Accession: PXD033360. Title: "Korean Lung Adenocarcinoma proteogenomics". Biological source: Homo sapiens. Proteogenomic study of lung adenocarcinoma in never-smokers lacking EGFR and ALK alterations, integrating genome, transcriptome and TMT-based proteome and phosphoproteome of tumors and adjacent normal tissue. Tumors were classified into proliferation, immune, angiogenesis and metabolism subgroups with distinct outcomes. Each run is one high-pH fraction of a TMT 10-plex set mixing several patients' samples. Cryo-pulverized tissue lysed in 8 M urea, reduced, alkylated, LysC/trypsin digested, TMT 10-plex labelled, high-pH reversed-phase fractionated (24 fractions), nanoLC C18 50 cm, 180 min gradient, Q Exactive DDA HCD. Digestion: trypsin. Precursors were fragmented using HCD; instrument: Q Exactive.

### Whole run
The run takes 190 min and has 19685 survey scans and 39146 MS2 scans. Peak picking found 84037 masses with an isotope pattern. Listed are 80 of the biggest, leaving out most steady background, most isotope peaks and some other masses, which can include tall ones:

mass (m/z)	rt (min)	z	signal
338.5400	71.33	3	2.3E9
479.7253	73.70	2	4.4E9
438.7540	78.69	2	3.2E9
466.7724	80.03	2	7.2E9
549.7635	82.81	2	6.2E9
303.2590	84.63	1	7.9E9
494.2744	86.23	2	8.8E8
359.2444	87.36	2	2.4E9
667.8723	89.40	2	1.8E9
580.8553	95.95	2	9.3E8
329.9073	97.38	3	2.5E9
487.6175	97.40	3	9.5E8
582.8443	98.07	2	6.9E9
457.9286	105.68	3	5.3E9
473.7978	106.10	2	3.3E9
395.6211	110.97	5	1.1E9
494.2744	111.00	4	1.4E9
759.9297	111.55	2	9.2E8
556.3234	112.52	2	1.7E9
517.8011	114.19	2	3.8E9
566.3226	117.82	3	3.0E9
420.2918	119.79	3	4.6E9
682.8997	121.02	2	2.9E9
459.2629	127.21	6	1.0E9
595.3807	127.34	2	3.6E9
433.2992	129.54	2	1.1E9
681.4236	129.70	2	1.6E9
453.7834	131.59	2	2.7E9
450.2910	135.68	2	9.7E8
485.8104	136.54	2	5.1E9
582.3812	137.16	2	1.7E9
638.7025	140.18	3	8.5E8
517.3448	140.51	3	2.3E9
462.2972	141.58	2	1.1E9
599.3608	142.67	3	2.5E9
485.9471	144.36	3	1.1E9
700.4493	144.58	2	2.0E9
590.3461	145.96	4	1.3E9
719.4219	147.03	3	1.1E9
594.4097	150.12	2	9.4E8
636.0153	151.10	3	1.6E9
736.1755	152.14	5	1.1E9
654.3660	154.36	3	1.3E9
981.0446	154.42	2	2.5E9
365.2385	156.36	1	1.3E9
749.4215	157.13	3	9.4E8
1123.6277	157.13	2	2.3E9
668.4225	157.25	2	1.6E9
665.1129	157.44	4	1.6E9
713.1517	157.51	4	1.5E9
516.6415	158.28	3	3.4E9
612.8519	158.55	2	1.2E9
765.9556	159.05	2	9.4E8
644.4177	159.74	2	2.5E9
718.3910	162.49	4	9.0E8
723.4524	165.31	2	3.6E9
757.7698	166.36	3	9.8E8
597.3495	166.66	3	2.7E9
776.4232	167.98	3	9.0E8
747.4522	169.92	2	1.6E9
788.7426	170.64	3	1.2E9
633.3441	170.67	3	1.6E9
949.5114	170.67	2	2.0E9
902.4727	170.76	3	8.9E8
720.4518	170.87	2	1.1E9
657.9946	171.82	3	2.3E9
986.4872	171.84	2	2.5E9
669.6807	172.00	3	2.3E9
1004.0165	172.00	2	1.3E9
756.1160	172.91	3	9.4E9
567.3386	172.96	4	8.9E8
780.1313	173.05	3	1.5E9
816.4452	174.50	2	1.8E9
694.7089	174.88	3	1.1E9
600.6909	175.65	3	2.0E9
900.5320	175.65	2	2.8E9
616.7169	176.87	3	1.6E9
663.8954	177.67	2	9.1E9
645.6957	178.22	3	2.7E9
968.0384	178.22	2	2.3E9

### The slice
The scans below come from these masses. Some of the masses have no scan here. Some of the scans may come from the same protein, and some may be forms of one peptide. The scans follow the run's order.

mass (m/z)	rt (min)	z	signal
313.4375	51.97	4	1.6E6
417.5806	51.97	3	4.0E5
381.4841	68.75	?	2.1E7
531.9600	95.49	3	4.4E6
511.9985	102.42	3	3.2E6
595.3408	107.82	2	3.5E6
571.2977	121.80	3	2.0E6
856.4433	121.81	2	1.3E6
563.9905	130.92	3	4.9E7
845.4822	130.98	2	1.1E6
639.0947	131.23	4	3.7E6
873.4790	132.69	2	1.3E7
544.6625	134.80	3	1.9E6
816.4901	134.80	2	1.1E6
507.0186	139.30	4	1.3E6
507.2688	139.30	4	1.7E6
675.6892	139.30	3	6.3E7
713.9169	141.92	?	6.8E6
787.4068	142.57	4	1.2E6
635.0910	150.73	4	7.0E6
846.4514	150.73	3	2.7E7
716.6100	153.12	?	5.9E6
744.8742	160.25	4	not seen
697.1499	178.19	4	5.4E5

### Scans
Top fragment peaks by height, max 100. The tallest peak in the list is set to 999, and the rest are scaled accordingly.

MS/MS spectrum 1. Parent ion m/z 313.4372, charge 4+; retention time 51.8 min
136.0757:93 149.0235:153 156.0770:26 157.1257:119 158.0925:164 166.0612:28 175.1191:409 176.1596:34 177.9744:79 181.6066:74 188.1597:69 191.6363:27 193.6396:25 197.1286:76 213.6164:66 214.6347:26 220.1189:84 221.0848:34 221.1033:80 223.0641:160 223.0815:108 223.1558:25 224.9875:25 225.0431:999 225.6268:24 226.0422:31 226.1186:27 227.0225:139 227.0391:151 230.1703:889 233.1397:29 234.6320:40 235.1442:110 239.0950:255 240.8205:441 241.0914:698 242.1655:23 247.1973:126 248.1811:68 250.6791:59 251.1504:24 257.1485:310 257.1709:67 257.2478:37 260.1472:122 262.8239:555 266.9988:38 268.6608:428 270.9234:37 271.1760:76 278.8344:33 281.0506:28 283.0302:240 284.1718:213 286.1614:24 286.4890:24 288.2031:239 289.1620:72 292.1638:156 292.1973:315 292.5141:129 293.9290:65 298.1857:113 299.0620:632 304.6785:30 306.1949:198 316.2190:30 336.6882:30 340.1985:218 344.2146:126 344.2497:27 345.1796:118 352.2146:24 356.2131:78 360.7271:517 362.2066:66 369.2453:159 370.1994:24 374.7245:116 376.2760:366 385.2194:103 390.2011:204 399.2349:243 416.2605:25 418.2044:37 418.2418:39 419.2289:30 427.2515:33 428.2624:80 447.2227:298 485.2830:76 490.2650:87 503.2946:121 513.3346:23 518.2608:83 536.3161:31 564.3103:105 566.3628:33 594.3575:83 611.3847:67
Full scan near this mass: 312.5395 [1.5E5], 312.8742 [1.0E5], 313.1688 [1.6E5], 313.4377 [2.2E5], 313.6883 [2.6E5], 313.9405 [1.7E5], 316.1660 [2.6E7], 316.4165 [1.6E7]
Sequence: (+229.16)-RPQHSQLR (high)
Peak annotations: 158.0925 -> y1-NH3, 175.1191 -> y1, 193.6396 -> b1++, 230.1703 -> whole tag, 242.1655 -> b2++, 271.1760 -> y2-NH3, 288.2031 -> y2, 289.1620 -> y7+++, 306.1949 -> b3++, 374.7245 -> b4++, 399.2349 -> y3-NH3, 416.2605 -> y3, 418.2418 -> b5++, 485.2830 -> y4-H2O, 503.2946 -> y4, 594.3575 -> b3-NH3, 611.3847 -> b3

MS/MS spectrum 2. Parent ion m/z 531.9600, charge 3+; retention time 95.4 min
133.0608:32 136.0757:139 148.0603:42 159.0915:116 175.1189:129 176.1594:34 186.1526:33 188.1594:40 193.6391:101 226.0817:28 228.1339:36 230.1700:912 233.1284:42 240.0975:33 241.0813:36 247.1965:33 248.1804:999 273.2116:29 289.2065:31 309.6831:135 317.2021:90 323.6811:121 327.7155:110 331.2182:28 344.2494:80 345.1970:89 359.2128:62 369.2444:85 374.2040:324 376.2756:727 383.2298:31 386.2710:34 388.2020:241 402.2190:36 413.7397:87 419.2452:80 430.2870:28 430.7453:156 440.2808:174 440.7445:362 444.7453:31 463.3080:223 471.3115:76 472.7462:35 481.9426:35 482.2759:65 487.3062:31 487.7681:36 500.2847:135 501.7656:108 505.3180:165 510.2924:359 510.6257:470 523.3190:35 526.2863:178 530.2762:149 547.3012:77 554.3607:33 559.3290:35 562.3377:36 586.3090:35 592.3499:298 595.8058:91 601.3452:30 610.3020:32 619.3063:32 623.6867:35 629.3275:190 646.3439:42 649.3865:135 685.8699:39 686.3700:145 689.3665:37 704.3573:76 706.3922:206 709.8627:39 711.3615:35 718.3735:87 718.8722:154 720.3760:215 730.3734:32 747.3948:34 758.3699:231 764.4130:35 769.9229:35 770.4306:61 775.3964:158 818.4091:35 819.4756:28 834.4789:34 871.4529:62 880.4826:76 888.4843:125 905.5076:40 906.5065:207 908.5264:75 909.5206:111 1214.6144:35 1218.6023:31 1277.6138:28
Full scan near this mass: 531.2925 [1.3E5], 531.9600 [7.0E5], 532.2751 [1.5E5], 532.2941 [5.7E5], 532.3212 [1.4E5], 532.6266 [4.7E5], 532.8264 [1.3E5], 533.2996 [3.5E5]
Sequence: (+229.16)-RMEELNSEK(+229.16) (very high)
Peak annotations: 193.6391 -> b1++, 230.1700 -> whole tag, 323.6811 -> b3++, 376.2756 -> y1, 386.2710 -> b1, 388.2020 -> b4++, 444.7453 -> b5++, 487.3062 -> y2-H2O, 500.2847 -> b2-NH3, 501.7656 -> b6++, 505.3180 -> y2, 526.2863 -> prec-NH3+++, 530.2762 -> y7-H2O++, 592.3499 -> y3, 629.3275 -> b3-NH3, 689.3665 -> y4-NH3, 706.3922 -> y4, 758.3699 -> b4-NH3, 775.3964 -> b4, 819.4756 -> y5, 871.4529 -> b5-NH3, 888.4843 -> b5, 1218.6023 -> b8

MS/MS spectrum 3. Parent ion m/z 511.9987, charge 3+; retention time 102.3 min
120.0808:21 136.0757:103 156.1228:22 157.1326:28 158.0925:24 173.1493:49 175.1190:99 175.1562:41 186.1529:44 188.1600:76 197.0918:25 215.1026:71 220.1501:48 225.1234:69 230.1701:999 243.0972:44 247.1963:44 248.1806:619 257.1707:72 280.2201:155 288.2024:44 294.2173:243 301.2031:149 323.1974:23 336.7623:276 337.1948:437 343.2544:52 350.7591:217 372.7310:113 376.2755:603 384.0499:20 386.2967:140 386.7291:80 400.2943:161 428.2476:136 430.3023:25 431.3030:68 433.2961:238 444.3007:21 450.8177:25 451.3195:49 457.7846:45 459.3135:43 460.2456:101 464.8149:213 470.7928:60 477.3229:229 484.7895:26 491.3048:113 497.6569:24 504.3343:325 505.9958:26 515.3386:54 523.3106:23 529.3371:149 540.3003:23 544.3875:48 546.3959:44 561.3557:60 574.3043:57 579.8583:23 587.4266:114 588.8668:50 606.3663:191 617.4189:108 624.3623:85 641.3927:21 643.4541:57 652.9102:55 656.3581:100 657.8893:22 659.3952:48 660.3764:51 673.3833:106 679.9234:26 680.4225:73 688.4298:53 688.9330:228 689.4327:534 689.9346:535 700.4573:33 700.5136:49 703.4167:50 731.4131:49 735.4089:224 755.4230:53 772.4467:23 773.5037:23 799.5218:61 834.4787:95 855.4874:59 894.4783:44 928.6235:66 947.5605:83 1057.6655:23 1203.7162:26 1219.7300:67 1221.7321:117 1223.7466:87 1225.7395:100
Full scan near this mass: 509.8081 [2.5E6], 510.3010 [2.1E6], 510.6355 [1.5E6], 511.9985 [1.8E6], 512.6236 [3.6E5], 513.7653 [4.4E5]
Sequence: (+229.16)-K(+229.16)LVEETK(+229.16) (very high)
Peak annotations: 230.1701 -> whole tag, 294.2173 -> b1++, 350.7591 -> b2++, 376.2755 -> y1, 400.2943 -> b3++, 459.3135 -> y2-H2O, 464.8149 -> b4++, 477.3229 -> y2, 505.9958 -> prec-H2O+++, 529.3371 -> b5++, 579.8583 -> b6++, 587.4266 -> b1, 606.3663 -> y3, 700.5136 -> b2, 735.4089 -> y4, 834.4787 -> y5, 928.6235 -> b4, 947.5605 -> y6, 1057.6655 -> b5

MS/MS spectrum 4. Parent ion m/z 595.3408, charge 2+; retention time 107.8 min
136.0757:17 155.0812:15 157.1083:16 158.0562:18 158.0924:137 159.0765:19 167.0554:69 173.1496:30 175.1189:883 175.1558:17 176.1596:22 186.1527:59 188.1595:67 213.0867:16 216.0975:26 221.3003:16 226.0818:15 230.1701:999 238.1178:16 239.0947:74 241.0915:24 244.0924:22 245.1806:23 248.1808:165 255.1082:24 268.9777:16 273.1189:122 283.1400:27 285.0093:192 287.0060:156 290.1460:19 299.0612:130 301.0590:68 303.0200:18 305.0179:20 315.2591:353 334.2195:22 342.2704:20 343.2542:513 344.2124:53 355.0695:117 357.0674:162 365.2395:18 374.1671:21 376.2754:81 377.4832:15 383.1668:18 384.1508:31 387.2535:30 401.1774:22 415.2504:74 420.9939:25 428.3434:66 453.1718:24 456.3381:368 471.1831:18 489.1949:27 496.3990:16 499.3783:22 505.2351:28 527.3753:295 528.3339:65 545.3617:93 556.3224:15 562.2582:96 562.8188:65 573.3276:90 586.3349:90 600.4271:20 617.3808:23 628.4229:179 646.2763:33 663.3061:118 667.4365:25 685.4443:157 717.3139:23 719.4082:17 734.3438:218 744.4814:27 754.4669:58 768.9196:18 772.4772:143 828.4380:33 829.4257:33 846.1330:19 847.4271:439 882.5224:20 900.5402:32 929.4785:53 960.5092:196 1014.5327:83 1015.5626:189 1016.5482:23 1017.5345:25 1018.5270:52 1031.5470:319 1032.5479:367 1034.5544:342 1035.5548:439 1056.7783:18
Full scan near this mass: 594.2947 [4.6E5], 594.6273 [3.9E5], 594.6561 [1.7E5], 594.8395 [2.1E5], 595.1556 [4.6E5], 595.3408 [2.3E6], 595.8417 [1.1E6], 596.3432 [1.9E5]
Sequence: (+229.16)-LLATGSQDR (very high)
Peak annotations: 157.1083 -> y1-H2O, 158.0924 -> y1-NH3, 159.0765 -> internal TG, 175.1189 -> y1, 216.0975 -> internal SQ, 230.1701 -> whole tag, 244.0924 -> internal QD, 273.1189 -> y2-NH3, 290.1460 -> y2, 315.2591 -> a1, 343.2542 -> b1, 374.1671 -> internal TGSQ, 401.1774 -> y3-NH3, 428.3434 -> a2, 456.3381 -> b2, 499.3783 -> a3, 505.2351 -> y4, 527.3753 -> b3, 562.2582 -> y5, 586.3349 -> prec-H2O++, 600.4271 -> a4, 628.4229 -> b4, 646.2763 -> y6-NH3, 663.3061 -> y6, 667.4365 -> b5-H2O, 685.4443 -> b5, 717.3139 -> y7-NH3, 734.3438 -> y7, 744.4814 -> a6, 754.4669 -> b6-H2O, 772.4772 -> b6, 847.4271 -> y8, 882.5224 -> b7-H2O, 900.5402 -> b7, 1015.5626 -> b8

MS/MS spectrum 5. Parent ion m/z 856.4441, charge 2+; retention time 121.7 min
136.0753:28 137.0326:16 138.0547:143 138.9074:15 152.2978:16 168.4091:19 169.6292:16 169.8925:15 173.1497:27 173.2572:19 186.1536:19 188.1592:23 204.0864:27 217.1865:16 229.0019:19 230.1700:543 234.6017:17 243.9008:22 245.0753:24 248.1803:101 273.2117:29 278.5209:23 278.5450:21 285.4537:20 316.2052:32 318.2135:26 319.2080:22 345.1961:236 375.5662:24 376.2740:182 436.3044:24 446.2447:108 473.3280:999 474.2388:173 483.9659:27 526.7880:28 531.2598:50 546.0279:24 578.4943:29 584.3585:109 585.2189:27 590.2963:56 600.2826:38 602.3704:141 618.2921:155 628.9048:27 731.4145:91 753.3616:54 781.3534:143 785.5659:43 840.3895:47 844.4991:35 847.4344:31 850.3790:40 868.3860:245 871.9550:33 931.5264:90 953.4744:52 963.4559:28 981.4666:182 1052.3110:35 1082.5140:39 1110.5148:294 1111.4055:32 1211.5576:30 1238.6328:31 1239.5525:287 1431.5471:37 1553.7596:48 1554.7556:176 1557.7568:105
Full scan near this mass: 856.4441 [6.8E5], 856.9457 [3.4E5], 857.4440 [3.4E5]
Sequence: (+229.16)-DEGSYSLEEPK(+229.16) (very high)
Peak annotations: 136.0753 -> immonium Y, 230.1700 -> whole tag, 345.1961 -> b1, 376.2740 -> y1, 446.2447 -> a2, 473.3280 -> y2, 474.2388 -> b2, 531.2598 -> b3, 584.3585 -> y3-H2O, 590.2963 -> a4, 600.2826 -> b4-H2O, 602.3704 -> y3, 618.2921 -> b4, 731.4145 -> y4, 753.3616 -> a5, 781.3534 -> b5, 840.3895 -> a6, 844.4991 -> y5, 847.4344 -> prec-H2O++, 850.3790 -> b6-H2O, 868.3860 -> b6, 931.5264 -> y6, 953.4744 -> a7, 963.4559 -> b7-H2O, 981.4666 -> b7, 1082.5140 -> a8, 1110.5148 -> b8, 1211.5576 -> a9, 1238.6328 -> y9, 1239.5525 -> b9

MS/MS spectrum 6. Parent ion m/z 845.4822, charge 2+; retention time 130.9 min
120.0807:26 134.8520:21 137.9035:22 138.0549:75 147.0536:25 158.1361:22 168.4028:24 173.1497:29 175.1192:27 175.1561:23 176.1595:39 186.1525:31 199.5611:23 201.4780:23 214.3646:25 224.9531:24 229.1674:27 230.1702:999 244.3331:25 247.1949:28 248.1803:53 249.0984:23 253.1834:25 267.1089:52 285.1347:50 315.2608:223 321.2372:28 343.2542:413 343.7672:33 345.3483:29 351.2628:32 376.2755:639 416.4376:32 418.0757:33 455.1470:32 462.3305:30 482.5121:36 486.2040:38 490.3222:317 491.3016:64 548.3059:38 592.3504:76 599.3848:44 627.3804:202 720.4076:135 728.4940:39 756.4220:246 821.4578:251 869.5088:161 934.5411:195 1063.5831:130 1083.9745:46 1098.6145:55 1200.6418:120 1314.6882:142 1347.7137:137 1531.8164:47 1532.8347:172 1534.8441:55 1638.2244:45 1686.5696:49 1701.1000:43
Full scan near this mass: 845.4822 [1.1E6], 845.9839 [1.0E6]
Sequence: (+229.16)-IFHELTQTDK(+229.16) (very high)
Peak annotations: 120.0807 -> immonium F, 230.1702 -> whole tag, 249.0984 -> internal HE-H2O, 267.1089 -> internal HE, 285.1347 -> internal FH, 315.2608 -> a1, 343.2542 -> b1, 376.2755 -> y1, 462.3305 -> a2, 490.3222 -> b2, 491.3016 -> y2, 592.3504 -> y3, 599.3848 -> a3, 627.3804 -> b3, 720.4076 -> y4, 756.4220 -> b4, 821.4578 -> y5, 869.5088 -> b5, 934.5411 -> y6, 1063.5831 -> y7, 1098.6145 -> b7, 1200.6418 -> y8, 1314.6882 -> b9, 1347.7137 -> y9

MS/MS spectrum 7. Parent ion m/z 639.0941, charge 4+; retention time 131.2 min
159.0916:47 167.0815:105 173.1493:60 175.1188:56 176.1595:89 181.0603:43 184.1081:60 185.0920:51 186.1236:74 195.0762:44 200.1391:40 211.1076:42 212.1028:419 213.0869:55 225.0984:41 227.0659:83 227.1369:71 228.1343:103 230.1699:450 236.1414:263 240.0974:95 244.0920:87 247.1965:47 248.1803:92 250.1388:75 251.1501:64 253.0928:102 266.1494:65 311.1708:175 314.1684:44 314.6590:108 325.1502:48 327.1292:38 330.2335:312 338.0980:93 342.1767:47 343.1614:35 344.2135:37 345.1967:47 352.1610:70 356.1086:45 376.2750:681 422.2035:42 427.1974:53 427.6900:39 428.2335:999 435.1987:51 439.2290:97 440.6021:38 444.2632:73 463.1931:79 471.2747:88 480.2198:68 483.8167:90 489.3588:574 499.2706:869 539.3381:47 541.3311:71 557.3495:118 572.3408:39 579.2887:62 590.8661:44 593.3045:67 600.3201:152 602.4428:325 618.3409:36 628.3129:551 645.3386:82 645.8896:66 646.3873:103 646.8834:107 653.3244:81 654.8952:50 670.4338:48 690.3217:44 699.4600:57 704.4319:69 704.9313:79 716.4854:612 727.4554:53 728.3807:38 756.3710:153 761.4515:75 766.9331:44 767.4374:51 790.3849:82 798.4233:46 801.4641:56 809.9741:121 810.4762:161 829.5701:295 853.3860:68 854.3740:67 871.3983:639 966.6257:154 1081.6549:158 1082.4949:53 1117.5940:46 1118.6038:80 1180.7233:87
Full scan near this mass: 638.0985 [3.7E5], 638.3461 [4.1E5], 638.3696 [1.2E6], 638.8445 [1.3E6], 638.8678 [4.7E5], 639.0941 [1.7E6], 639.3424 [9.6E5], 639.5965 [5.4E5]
Sequence: (+229.16)-M(+15.99)DAEQDPNVQVDHLNLLK(+229.16) (high)
Peak annotations: 230.1699 -> whole tag, 311.1708 -> internal PNV, 327.1292 -> internal DPN, 342.1767 -> internal NVQ, 343.1614 -> internal QVD, 352.1610 -> internal VDH, 376.2750 -> y1, 428.2335 -> b2-CH4SO, 439.2290 -> internal PNVQ, 480.2198 -> internal QVDH, 483.8167 -> y6++, 489.3588 -> y2, 499.2706 -> b3-CH4SO, 541.3311 -> y7++, 590.8661 -> y8++, 602.4428 -> y3, 628.3129 -> b4-CH4SO, 645.8896 -> y9-H2O++, 646.3873 -> y9-NH3++, 646.8834 -> y9-NH3++ 13C, 653.3244 -> internal PNVQVD, 654.8952 -> y9++, 699.4600 -> y4-NH3, 704.4319 -> y10++, 704.9313 -> y10++ 13C, 716.4854 -> y4, 756.3710 -> b5-CH4SO, 761.4515 -> y11++, 801.4641 -> y12-NH3++, 809.9741 -> y12++, 810.4762 -> y12++ 13C, 829.5701 -> y5, 854.3740 -> b13-NH3++, 871.3983 -> b6-CH4SO, 966.6257 -> y6, 1081.6549 -> y7, 1082.4949 -> b8-CH4SO, 1180.7233 -> y8

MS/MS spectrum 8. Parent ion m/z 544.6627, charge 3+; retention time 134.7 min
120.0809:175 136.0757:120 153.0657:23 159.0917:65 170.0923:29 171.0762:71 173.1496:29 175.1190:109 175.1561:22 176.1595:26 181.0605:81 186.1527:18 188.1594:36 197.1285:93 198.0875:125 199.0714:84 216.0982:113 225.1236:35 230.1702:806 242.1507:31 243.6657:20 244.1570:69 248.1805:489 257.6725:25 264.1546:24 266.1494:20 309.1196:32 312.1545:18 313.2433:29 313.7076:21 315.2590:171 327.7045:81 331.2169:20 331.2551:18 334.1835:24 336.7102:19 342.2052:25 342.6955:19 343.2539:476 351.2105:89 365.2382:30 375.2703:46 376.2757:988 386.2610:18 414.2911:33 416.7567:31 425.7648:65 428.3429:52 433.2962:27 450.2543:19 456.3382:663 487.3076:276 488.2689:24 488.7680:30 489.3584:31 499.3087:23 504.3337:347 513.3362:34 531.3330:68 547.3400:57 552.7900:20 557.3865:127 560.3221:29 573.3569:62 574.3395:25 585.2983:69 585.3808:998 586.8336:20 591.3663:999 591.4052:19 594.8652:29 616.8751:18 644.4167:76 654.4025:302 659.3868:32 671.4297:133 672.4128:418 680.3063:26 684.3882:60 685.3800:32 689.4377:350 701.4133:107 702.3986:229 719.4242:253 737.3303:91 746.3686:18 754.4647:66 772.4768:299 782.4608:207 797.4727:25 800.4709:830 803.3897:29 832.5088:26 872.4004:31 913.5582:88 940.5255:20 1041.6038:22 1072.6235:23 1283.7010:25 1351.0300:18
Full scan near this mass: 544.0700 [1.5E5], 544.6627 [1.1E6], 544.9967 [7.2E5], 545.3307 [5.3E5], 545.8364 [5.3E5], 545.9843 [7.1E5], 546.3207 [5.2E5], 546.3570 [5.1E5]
Sequence: (+229.16)-LLESQLQSQK(+229.16) (very high)
Peak annotations: 198.0875 -> internal SQ-H2O, 216.0982 -> internal SQ, 230.1702 -> whole tag, 242.1507 -> internal QL, 244.1570 -> y2-NH3++, 315.2590 -> a1, 343.2539 -> b1, 351.2105 -> y4-H2O++, 376.2757 -> y1, 416.7567 -> y5++, 428.3429 -> a2, 456.3382 -> b2, 487.3076 -> y2-NH3, 504.3337 -> y2, 557.3865 -> a3, 573.3569 -> y3-H2O, 574.3395 -> y3-NH3, 585.3808 -> b3, 591.3663 -> y3, 644.4167 -> a4, 654.4025 -> b4-H2O, 672.4128 -> b4, 701.4133 -> y4-H2O, 702.3986 -> y4-NH3, 719.4242 -> y4, 772.4768 -> a5, 782.4608 -> b5-H2O, 800.4709 -> b5, 832.5088 -> y5, 913.5582 -> b6

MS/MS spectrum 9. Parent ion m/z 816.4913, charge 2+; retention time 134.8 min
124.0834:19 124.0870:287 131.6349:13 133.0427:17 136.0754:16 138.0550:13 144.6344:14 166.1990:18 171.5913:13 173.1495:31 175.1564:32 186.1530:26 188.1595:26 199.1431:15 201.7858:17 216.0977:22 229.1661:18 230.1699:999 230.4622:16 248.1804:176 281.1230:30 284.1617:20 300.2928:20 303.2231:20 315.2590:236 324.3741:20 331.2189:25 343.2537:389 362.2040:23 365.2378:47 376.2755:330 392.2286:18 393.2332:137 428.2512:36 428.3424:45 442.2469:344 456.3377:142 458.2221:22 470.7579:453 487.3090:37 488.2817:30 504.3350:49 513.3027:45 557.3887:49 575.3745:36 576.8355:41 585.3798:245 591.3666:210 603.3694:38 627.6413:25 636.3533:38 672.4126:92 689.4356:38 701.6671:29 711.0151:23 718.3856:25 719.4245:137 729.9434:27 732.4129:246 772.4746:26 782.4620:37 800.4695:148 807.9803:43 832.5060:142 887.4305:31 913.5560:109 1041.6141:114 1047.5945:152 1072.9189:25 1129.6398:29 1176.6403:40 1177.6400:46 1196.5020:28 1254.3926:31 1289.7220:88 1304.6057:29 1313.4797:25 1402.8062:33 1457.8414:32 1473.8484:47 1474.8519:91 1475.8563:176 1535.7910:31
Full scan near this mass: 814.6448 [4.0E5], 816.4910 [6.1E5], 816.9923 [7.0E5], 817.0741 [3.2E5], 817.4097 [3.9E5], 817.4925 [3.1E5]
The same neutral mass as scan 8, at another charge and at about the same time. Shared peaks include scan 8's b4, b5, b6, y1, y2, y3, y4 and y5.
Sequence: (+229.16)-LLESQLQSQK(+229.16) (very high)
Peak annotations: 216.0977 -> internal SQ, 230.1699 -> whole tag, 315.2590 -> a1, 343.2537 -> b1, 376.2755 -> y1, 428.3424 -> a2, 456.3377 -> b2, 458.2221 -> internal LESQ, 487.3090 -> y2-NH3, 504.3350 -> y2, 557.3887 -> a3, 585.3798 -> b3, 591.3666 -> y3, 672.4126 -> b4, 719.4245 -> y4, 772.4746 -> a5, 782.4620 -> b5-H2O, 800.4695 -> b5, 807.9803 -> prec-NH3++, 832.5060 -> y5, 913.5560 -> b6, 1041.6141 -> b7, 1047.5945 -> y7, 1176.6403 -> y8, 1177.6400 -> y8 13C, 1289.7220 -> y9

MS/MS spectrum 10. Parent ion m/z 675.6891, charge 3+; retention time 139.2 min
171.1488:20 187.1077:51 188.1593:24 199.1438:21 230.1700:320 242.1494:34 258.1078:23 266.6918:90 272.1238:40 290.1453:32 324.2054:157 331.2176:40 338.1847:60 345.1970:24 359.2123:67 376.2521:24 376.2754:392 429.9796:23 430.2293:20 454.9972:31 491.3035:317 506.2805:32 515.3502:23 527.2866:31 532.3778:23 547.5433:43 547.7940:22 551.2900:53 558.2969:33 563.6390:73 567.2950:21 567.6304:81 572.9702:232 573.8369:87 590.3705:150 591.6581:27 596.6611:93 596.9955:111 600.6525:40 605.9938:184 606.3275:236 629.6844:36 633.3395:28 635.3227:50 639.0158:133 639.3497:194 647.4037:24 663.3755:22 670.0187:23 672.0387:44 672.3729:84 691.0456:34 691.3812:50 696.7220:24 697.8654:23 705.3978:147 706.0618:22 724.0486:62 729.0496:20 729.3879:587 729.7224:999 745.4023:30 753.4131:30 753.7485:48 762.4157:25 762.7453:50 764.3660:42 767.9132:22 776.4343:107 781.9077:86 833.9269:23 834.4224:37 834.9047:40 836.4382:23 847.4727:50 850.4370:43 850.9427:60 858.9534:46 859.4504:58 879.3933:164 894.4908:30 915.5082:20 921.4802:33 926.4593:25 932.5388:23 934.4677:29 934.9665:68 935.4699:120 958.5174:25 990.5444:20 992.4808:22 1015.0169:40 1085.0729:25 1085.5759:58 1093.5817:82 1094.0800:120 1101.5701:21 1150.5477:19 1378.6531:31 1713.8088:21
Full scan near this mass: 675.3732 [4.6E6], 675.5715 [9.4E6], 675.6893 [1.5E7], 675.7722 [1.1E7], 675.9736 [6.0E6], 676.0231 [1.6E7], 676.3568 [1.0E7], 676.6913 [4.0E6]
Sequence: (+229.16)-EFEEDLTGIDDRK(+229.16) (very high)
Peak annotations: 230.1700 -> whole tag, 266.6918 -> y2++, 324.2054 -> y3++, 331.2176 -> a1, 359.2123 -> b1, 376.2754 -> y1, 506.2805 -> b2, 515.3502 -> y2-NH3, 532.3778 -> y2, 573.8369 -> y8++, 635.3227 -> b3, 647.4037 -> y3, 670.0187 -> prec-NH3+++, 745.4023 -> y4-NH3, 764.3660 -> b4, 833.9269 -> y12++, 834.4224 -> y12++ 13C, 879.3933 -> b5, 915.5082 -> y6-NH3, 932.5388 -> y6, 992.4808 -> b6, 1150.5477 -> b8, 1378.6531 -> b10

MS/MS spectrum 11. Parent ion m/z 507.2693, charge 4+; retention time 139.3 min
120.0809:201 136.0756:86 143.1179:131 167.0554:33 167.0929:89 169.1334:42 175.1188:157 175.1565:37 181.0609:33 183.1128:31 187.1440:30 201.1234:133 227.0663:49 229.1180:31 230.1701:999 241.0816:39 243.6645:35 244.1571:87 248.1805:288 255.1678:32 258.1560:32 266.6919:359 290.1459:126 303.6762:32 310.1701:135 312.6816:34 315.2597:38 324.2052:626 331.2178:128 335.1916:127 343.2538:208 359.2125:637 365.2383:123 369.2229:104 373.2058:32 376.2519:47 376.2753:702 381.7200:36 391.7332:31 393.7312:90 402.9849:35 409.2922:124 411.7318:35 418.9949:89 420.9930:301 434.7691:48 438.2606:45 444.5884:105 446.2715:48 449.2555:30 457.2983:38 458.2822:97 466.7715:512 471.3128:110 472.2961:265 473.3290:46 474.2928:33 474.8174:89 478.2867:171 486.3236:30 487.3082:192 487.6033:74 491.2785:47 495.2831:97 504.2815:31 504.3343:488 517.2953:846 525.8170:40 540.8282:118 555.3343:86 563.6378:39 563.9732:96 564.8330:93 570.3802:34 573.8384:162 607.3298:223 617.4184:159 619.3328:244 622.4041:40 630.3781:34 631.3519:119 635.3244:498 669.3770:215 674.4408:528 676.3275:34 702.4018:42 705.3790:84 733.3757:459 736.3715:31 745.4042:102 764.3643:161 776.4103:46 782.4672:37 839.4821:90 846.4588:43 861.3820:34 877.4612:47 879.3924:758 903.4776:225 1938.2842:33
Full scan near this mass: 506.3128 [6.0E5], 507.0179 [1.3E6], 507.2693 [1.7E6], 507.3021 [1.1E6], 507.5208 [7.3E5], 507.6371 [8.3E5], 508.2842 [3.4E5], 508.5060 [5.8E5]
Sequence: (+229.16)-EFEEDLTGIDDRK(+229.16) at M+1 (very high)
Peak annotations: 120.0809 -> immonium F, 201.1234 -> internal DL-CO, 229.1180 -> internal DL, 230.1701 -> whole tag, 266.6919 -> y2++, 324.2052 -> y3++, 331.2178 -> a1, 359.2125 -> b1, 373.2058 -> y4-NH3++, 376.2753 -> y1, 381.7200 -> y4++, 438.2606 -> y5++, 466.7715 -> y6++, 478.2867 -> a2, 517.2953 -> y7++, 564.8330 -> y8-H2O++, 573.8384 -> y8++, 607.3298 -> a3, 630.3781 -> y3-NH3, 631.3519 -> y9++, 635.3244 -> b3, 736.3715 -> a4, 745.4042 -> y4-NH3, 764.3643 -> b4, 861.3820 -> b5-H2O, 879.3924 -> b5

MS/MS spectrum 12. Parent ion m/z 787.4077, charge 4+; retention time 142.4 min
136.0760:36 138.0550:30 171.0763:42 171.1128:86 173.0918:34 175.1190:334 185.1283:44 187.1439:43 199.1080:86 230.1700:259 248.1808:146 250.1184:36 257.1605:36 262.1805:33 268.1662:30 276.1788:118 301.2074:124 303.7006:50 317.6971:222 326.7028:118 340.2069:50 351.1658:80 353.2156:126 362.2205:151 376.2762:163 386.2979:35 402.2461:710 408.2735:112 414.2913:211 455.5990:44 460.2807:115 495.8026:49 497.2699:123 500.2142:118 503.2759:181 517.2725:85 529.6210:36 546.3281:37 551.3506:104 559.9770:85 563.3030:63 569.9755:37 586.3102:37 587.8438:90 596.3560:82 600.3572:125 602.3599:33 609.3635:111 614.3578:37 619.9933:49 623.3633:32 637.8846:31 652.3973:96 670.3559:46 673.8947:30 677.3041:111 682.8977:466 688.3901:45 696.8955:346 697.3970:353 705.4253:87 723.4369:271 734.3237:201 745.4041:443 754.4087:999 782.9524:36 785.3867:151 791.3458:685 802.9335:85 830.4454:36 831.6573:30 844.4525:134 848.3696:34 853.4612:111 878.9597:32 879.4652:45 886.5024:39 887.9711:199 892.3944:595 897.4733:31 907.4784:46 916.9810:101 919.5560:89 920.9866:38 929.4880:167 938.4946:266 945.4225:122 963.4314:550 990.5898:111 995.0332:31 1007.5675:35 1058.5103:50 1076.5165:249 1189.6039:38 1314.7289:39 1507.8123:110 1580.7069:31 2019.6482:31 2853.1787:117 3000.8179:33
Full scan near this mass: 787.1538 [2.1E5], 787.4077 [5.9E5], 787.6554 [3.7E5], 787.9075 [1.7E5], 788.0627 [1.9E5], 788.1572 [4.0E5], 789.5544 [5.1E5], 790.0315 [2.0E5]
Sequence: (+229.16)-AIHTAPVATM(+15.99)AFDPTSTLLATGGC(+57.02)DGAVR (moderate); (+229.16)-AIHTAPVATMAFDP(+15.99)TSTLLATGGC(+57.02)DGAVR (very low)
These differ only in where the modification sits.
Peak annotations (first sequence): 171.1128 -> internal VA, 173.0918 -> internal TA, 175.1190 -> y1, 185.1283 -> internal LA, 199.1080 -> internal PT, 230.1700 -> whole tag, 257.1605 -> y2-NH3, 268.1662 -> internal APV, 276.1788 -> b3++, 301.2074 -> b1, 317.6971 -> b4-H2O++, 326.7028 -> b4++, 353.2156 -> b5-H2O++, 362.2205 -> b5++, 386.2979 -> a2, 402.2461 -> y4, 414.2913 -> b2, 460.2807 -> b7++, 495.8026 -> b8++, 517.2725 -> y5, 546.3281 -> b9++, 551.3506 -> b3, 652.3973 -> b4, 677.3041 -> y6, 705.4253 -> b5-H2O, 723.4369 -> b5, 734.3237 -> y7, 791.3458 -> y8, 892.3944 -> y9, 919.5560 -> b7, 945.4225 -> y10-H2O, 963.4314 -> y10, 990.5898 -> b8, 1058.5103 -> y11-H2O, 1076.5165 -> y11, 1189.6039 -> y12, 1507.8123 -> b13-CH4SO

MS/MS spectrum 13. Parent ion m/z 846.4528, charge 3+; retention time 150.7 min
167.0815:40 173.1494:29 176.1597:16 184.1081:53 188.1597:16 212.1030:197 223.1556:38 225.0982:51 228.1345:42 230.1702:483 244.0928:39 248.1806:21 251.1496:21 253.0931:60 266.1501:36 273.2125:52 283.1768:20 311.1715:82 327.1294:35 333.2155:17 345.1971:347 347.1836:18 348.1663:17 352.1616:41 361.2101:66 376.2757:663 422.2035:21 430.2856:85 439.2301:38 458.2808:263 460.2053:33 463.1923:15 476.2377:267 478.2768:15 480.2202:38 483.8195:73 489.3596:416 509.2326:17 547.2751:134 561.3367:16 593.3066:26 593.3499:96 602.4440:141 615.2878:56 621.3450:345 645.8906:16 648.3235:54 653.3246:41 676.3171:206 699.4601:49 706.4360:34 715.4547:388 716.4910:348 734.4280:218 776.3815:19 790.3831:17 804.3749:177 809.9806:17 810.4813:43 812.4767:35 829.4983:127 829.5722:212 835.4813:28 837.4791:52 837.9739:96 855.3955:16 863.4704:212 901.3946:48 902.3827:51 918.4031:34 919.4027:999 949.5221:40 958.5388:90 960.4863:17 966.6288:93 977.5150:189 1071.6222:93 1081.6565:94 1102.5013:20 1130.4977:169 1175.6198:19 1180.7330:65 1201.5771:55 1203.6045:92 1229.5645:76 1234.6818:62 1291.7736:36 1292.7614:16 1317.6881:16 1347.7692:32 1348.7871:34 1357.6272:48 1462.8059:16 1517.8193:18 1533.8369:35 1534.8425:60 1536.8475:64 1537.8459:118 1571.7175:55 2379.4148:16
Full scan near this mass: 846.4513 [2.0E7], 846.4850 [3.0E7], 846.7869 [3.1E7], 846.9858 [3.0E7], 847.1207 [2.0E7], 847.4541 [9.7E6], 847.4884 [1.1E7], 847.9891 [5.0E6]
Against scan 7, the neutral mass is about 16.01 Da lighter. Recurring here: that scan's y3, y4, y5, y6, y6++, y7, y8 and y12++.
Sequence: (+229.16)-MDAEQDPNVQVDHLNLLK(+229.16) (very high)
Peak annotations: 184.1081 -> internal PN-CO, 212.1030 -> internal PN, 223.1556 -> internal HL-CO, 225.0982 -> internal DH-CO, 228.1345 -> internal VQ, 230.1702 -> whole tag, 244.0928 -> internal QD, 251.1496 -> internal HL, 253.0931 -> internal DH, 311.1715 -> internal PNV, 327.1294 -> internal DPN, 333.2155 -> a1, 352.1616 -> internal VDH, 361.2101 -> b1, 376.2757 -> y1, 439.2301 -> internal PNVQ, 476.2377 -> b2, 478.2768 -> internal HLNL, 480.2202 -> internal QVDH, 483.8195 -> y6++, 489.3596 -> y2, 547.2751 -> b3, 602.4440 -> y3, 645.8906 -> y9-H2O++, 648.3235 -> a4, 653.3246 -> internal PNVQVD, 676.3171 -> b4, 699.4601 -> y4-NH3, 716.4910 -> y4, 776.3815 -> a5, 804.3749 -> b5, 809.9806 -> y12++, 829.5722 -> y5, 901.3946 -> b6-H2O, 902.3827 -> b6-NH3, 919.4027 -> b6, 966.6288 -> y6, 1081.6565 -> y7, 1102.5013 -> a8, 1130.4977 -> b8, 1180.7330 -> y8, 1201.5771 -> a9, 1229.5645 -> b9, 1357.6272 -> b10, 1571.7175 -> b12

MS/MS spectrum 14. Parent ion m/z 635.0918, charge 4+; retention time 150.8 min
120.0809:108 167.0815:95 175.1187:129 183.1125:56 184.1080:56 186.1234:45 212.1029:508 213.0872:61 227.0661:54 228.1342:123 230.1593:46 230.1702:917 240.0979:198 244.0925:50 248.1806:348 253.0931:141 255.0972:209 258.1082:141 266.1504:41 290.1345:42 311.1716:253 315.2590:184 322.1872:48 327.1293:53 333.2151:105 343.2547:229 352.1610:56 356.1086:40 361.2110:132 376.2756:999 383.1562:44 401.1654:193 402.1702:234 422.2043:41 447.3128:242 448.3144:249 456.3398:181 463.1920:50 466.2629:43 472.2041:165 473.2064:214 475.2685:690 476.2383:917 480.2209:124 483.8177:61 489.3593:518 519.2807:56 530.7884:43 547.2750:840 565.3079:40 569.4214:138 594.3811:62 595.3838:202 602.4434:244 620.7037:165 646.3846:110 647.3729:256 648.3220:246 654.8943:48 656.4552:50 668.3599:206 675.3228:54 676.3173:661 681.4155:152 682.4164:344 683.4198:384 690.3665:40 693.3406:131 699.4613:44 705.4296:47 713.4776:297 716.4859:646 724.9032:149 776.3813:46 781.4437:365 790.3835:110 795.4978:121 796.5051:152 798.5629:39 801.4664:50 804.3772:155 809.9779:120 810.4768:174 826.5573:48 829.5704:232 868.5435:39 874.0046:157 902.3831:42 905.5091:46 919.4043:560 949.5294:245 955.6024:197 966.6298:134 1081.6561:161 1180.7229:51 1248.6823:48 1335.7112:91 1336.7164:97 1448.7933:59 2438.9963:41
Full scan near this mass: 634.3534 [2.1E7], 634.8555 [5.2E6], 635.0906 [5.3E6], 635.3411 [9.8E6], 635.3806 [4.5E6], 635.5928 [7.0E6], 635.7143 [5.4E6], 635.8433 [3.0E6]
The same neutral mass as scan 13, in a different charge state and at about the same time. Shared peaks include that scan's y3, y4, y5, y6, y6++, y7, y8 and y12++.
Sequence: (+229.16)-MDAEQDPNVQVDHLNLLK(+229.16) (very high)
Peak annotations: 230.1702 -> whole tag, 311.1716 -> internal PNV, 327.1293 -> internal DPN, 333.2151 -> a1, 352.1610 -> internal VDH, 361.2110 -> b1, 376.2756 -> y1, 476.2383 -> b2, 480.2209 -> internal QVDH, 483.8177 -> y6++, 489.3593 -> y2, 519.2807 -> a3, 547.2750 -> b3, 602.4434 -> y3, 646.3846 -> y9-NH3++, 648.3220 -> a4, 654.8943 -> y9++, 676.3173 -> b4, 699.4613 -> y4-NH3, 716.4859 -> y4, 776.3813 -> a5, 801.4664 -> y12-NH3++, 804.3772 -> b5, 809.9779 -> y12++, 810.4768 -> y12++ 13C, 829.5704 -> y5, 902.3831 -> b6-NH3, 919.4043 -> b6, 966.6298 -> y6, 1081.6561 -> y7, 1180.7229 -> y8

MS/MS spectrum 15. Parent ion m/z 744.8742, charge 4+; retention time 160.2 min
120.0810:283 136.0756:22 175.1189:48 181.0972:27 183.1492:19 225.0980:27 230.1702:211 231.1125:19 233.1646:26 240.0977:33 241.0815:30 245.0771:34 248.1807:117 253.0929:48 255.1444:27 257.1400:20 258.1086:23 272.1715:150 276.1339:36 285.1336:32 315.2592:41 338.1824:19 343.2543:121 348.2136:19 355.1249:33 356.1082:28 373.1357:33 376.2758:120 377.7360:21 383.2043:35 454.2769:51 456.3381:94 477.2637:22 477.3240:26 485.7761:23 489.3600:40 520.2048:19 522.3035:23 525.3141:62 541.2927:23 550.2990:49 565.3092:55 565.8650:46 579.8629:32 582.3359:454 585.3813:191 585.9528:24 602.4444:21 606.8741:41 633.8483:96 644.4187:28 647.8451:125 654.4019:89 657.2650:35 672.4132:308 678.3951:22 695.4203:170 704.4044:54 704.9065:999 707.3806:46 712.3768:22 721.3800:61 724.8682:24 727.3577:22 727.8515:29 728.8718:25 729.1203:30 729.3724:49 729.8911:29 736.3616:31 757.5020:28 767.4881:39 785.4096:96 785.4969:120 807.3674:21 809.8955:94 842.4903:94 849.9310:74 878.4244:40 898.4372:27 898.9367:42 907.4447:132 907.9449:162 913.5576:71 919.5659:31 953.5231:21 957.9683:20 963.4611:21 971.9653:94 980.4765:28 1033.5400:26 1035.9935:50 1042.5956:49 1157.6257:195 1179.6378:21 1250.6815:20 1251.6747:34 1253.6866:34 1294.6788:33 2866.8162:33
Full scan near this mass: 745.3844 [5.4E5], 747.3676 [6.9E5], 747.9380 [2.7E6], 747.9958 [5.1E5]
Sequence: (+229.16)-LLESLQEN(+0.98)HFQEDEQFLGAVM(+15.99)PR (high)
Peak annotations: 120.0810 -> immonium F, 175.1189 -> y1, 230.1702 -> whole tag, 255.1444 -> y2-NH3, 272.1715 -> y2, 315.2592 -> a1, 343.2543 -> b1, 355.1249 -> internal QEN(+0.98)-H2O, 373.1357 -> internal QEN(+0.98), 454.2769 -> y4-CH4SO, 456.3381 -> b2, 520.2048 -> internal FQED, 525.3141 -> y5-CH4SO, 582.3359 -> y6-CH4SO, 585.3813 -> b3, 644.4187 -> a4, 647.8451 -> b9++, 654.4019 -> b4-H2O, 672.4132 -> b4, 695.4203 -> y7-CH4SO, 712.3768 -> b10-H2O++, 721.3800 -> b10++, 728.8718 -> prec-CH4SO++++, 729.1203 -> prec-CH4SO++++ 13C, 729.3724 -> prec-CH4SO++++ 13C2, 757.5020 -> a5, 767.4881 -> b5-H2O, 785.4096 -> b11++, 785.4969 -> b5, 842.4903 -> y8-CH4SO, 849.9310 -> b12++, 898.4372 -> b13-H2O++, 898.9367 -> b13-NH3++, 907.4447 -> b13++, 907.9449 -> b13++ 13C, 913.5576 -> b6, 963.4611 -> b14-NH3++, 971.9653 -> b14++, 1035.9935 -> b15++, 1042.5956 -> b7, 1157.6257 -> b8, 1294.6788 -> b9

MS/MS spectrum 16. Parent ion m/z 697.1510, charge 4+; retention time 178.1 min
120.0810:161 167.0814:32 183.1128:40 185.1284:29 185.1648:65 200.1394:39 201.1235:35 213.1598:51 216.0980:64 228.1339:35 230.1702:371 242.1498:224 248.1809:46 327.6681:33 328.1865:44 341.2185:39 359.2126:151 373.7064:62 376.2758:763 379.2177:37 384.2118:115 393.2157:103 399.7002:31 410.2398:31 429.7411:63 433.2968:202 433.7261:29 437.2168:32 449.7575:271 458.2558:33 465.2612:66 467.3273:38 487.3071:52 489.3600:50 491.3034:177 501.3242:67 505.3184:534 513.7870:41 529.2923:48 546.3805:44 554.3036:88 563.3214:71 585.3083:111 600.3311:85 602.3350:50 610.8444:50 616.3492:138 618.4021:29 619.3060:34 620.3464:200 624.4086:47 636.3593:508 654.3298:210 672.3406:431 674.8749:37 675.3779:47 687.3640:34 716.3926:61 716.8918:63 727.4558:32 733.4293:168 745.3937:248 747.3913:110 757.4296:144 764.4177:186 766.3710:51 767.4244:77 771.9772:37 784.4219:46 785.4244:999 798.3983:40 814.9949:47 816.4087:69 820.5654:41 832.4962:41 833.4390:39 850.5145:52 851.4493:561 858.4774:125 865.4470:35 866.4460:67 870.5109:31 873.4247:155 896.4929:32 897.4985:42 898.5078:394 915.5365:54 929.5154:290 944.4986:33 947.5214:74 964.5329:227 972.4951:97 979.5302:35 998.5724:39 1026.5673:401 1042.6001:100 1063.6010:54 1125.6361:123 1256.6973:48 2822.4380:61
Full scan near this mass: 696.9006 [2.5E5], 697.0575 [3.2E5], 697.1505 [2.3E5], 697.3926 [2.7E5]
Sequence: (+229.16)-NNAASEGVLASFFNSLLSK(+229.16)K(+229.16) at M+1 (high)
Peak annotations: 120.0810 -> immonium F, 230.1702 -> whole tag, 376.2758 -> y1, 458.2558 -> b2, 467.3273 -> y4++, 529.2923 -> b3, 600.3311 -> b4, 624.4086 -> y7++, 687.3640 -> b5, 798.3983 -> b6-H2O, 814.9949 -> y10++, 816.4087 -> b6, 820.5654 -> y3, 850.5145 -> y11++, 873.4247 -> b7, 944.4986 -> a8, 972.4951 -> b8

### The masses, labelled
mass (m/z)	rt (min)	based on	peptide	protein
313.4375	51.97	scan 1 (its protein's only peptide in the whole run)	(+229.16)-RPQHSQLR	ARFGEF2 (rests on one peptide)
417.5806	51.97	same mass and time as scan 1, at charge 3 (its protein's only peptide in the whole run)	(+229.16)-RPQHSQLR	ARFGEF2 (rests on one peptide)
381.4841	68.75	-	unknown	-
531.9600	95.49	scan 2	(+229.16)-RMEELNSEK(+229.16)	AGL
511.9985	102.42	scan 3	(+229.16)-K(+229.16)LVEETK(+229.16)	MYO5A
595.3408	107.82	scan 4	(+229.16)-LLATGSQDR	TBL3
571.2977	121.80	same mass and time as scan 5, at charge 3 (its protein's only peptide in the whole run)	(+229.16)-DEGSYSLEEPK(+229.16)	SDC1 (rests on one peptide)
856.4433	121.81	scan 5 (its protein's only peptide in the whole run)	(+229.16)-DEGSYSLEEPK(+229.16)	SDC1 (rests on one peptide)
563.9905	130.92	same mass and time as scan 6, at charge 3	(+229.16)-IFHELTQTDK(+229.16)	MTHFD1
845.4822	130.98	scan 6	(+229.16)-IFHELTQTDK(+229.16)	MTHFD1
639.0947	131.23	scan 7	(+229.16)-M(+15.99)DAEQDPNVQVDHLNLLK(+229.16)	NUCB1
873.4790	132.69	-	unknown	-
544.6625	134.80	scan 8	(+229.16)-LLESQLQSQK(+229.16)	MYO5A
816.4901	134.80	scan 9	(+229.16)-LLESQLQSQK(+229.16)	MYO5A
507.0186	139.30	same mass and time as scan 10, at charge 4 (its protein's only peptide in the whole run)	(+229.16)-EFEEDLTGIDDRK(+229.16)	RBP1 (rests on one peptide)
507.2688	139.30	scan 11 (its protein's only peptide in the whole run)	(+229.16)-EFEEDLTGIDDRK(+229.16) at M+1	RBP1 (rests on one peptide)
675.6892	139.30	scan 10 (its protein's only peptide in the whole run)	(+229.16)-EFEEDLTGIDDRK(+229.16)	RBP1 (rests on one peptide)
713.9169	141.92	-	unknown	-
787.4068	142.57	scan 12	(+229.16)-AIHTAPVATM(+15.99)AFDPTSTLLATGGC(+57.02)DGAVR (site uncertain)	TBL3
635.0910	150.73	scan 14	(+229.16)-MDAEQDPNVQVDHLNLLK(+229.16)	NUCB1
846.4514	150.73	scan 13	(+229.16)-MDAEQDPNVQVDHLNLLK(+229.16)	NUCB1
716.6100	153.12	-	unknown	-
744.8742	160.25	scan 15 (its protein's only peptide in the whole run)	(+229.16)-LLESLQEN(+0.98)HFQEDEQFLGAVM(+15.99)PR	SEPHS1 (rests on one peptide)
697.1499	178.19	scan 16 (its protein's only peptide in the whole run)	(+229.16)-NNAASEGVLASFFNSLLSK(+229.16)K(+229.16) at M+1	DYNC1LI2 (rests on one peptide)

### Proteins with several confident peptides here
- Scans 3, 8 and 9: 2 peptides of Unconventional myosin-Va (MYO5A, Q9Y4I1). These scans cover residues 1059-1065 and 1348-1357 of its 1855 residues.
- Scans 4 and 12: 2 peptides of Transducin beta-like protein 3 (TBL3, Q12788). These scans cover residues 106-134 and 493-501 of its 808 residues.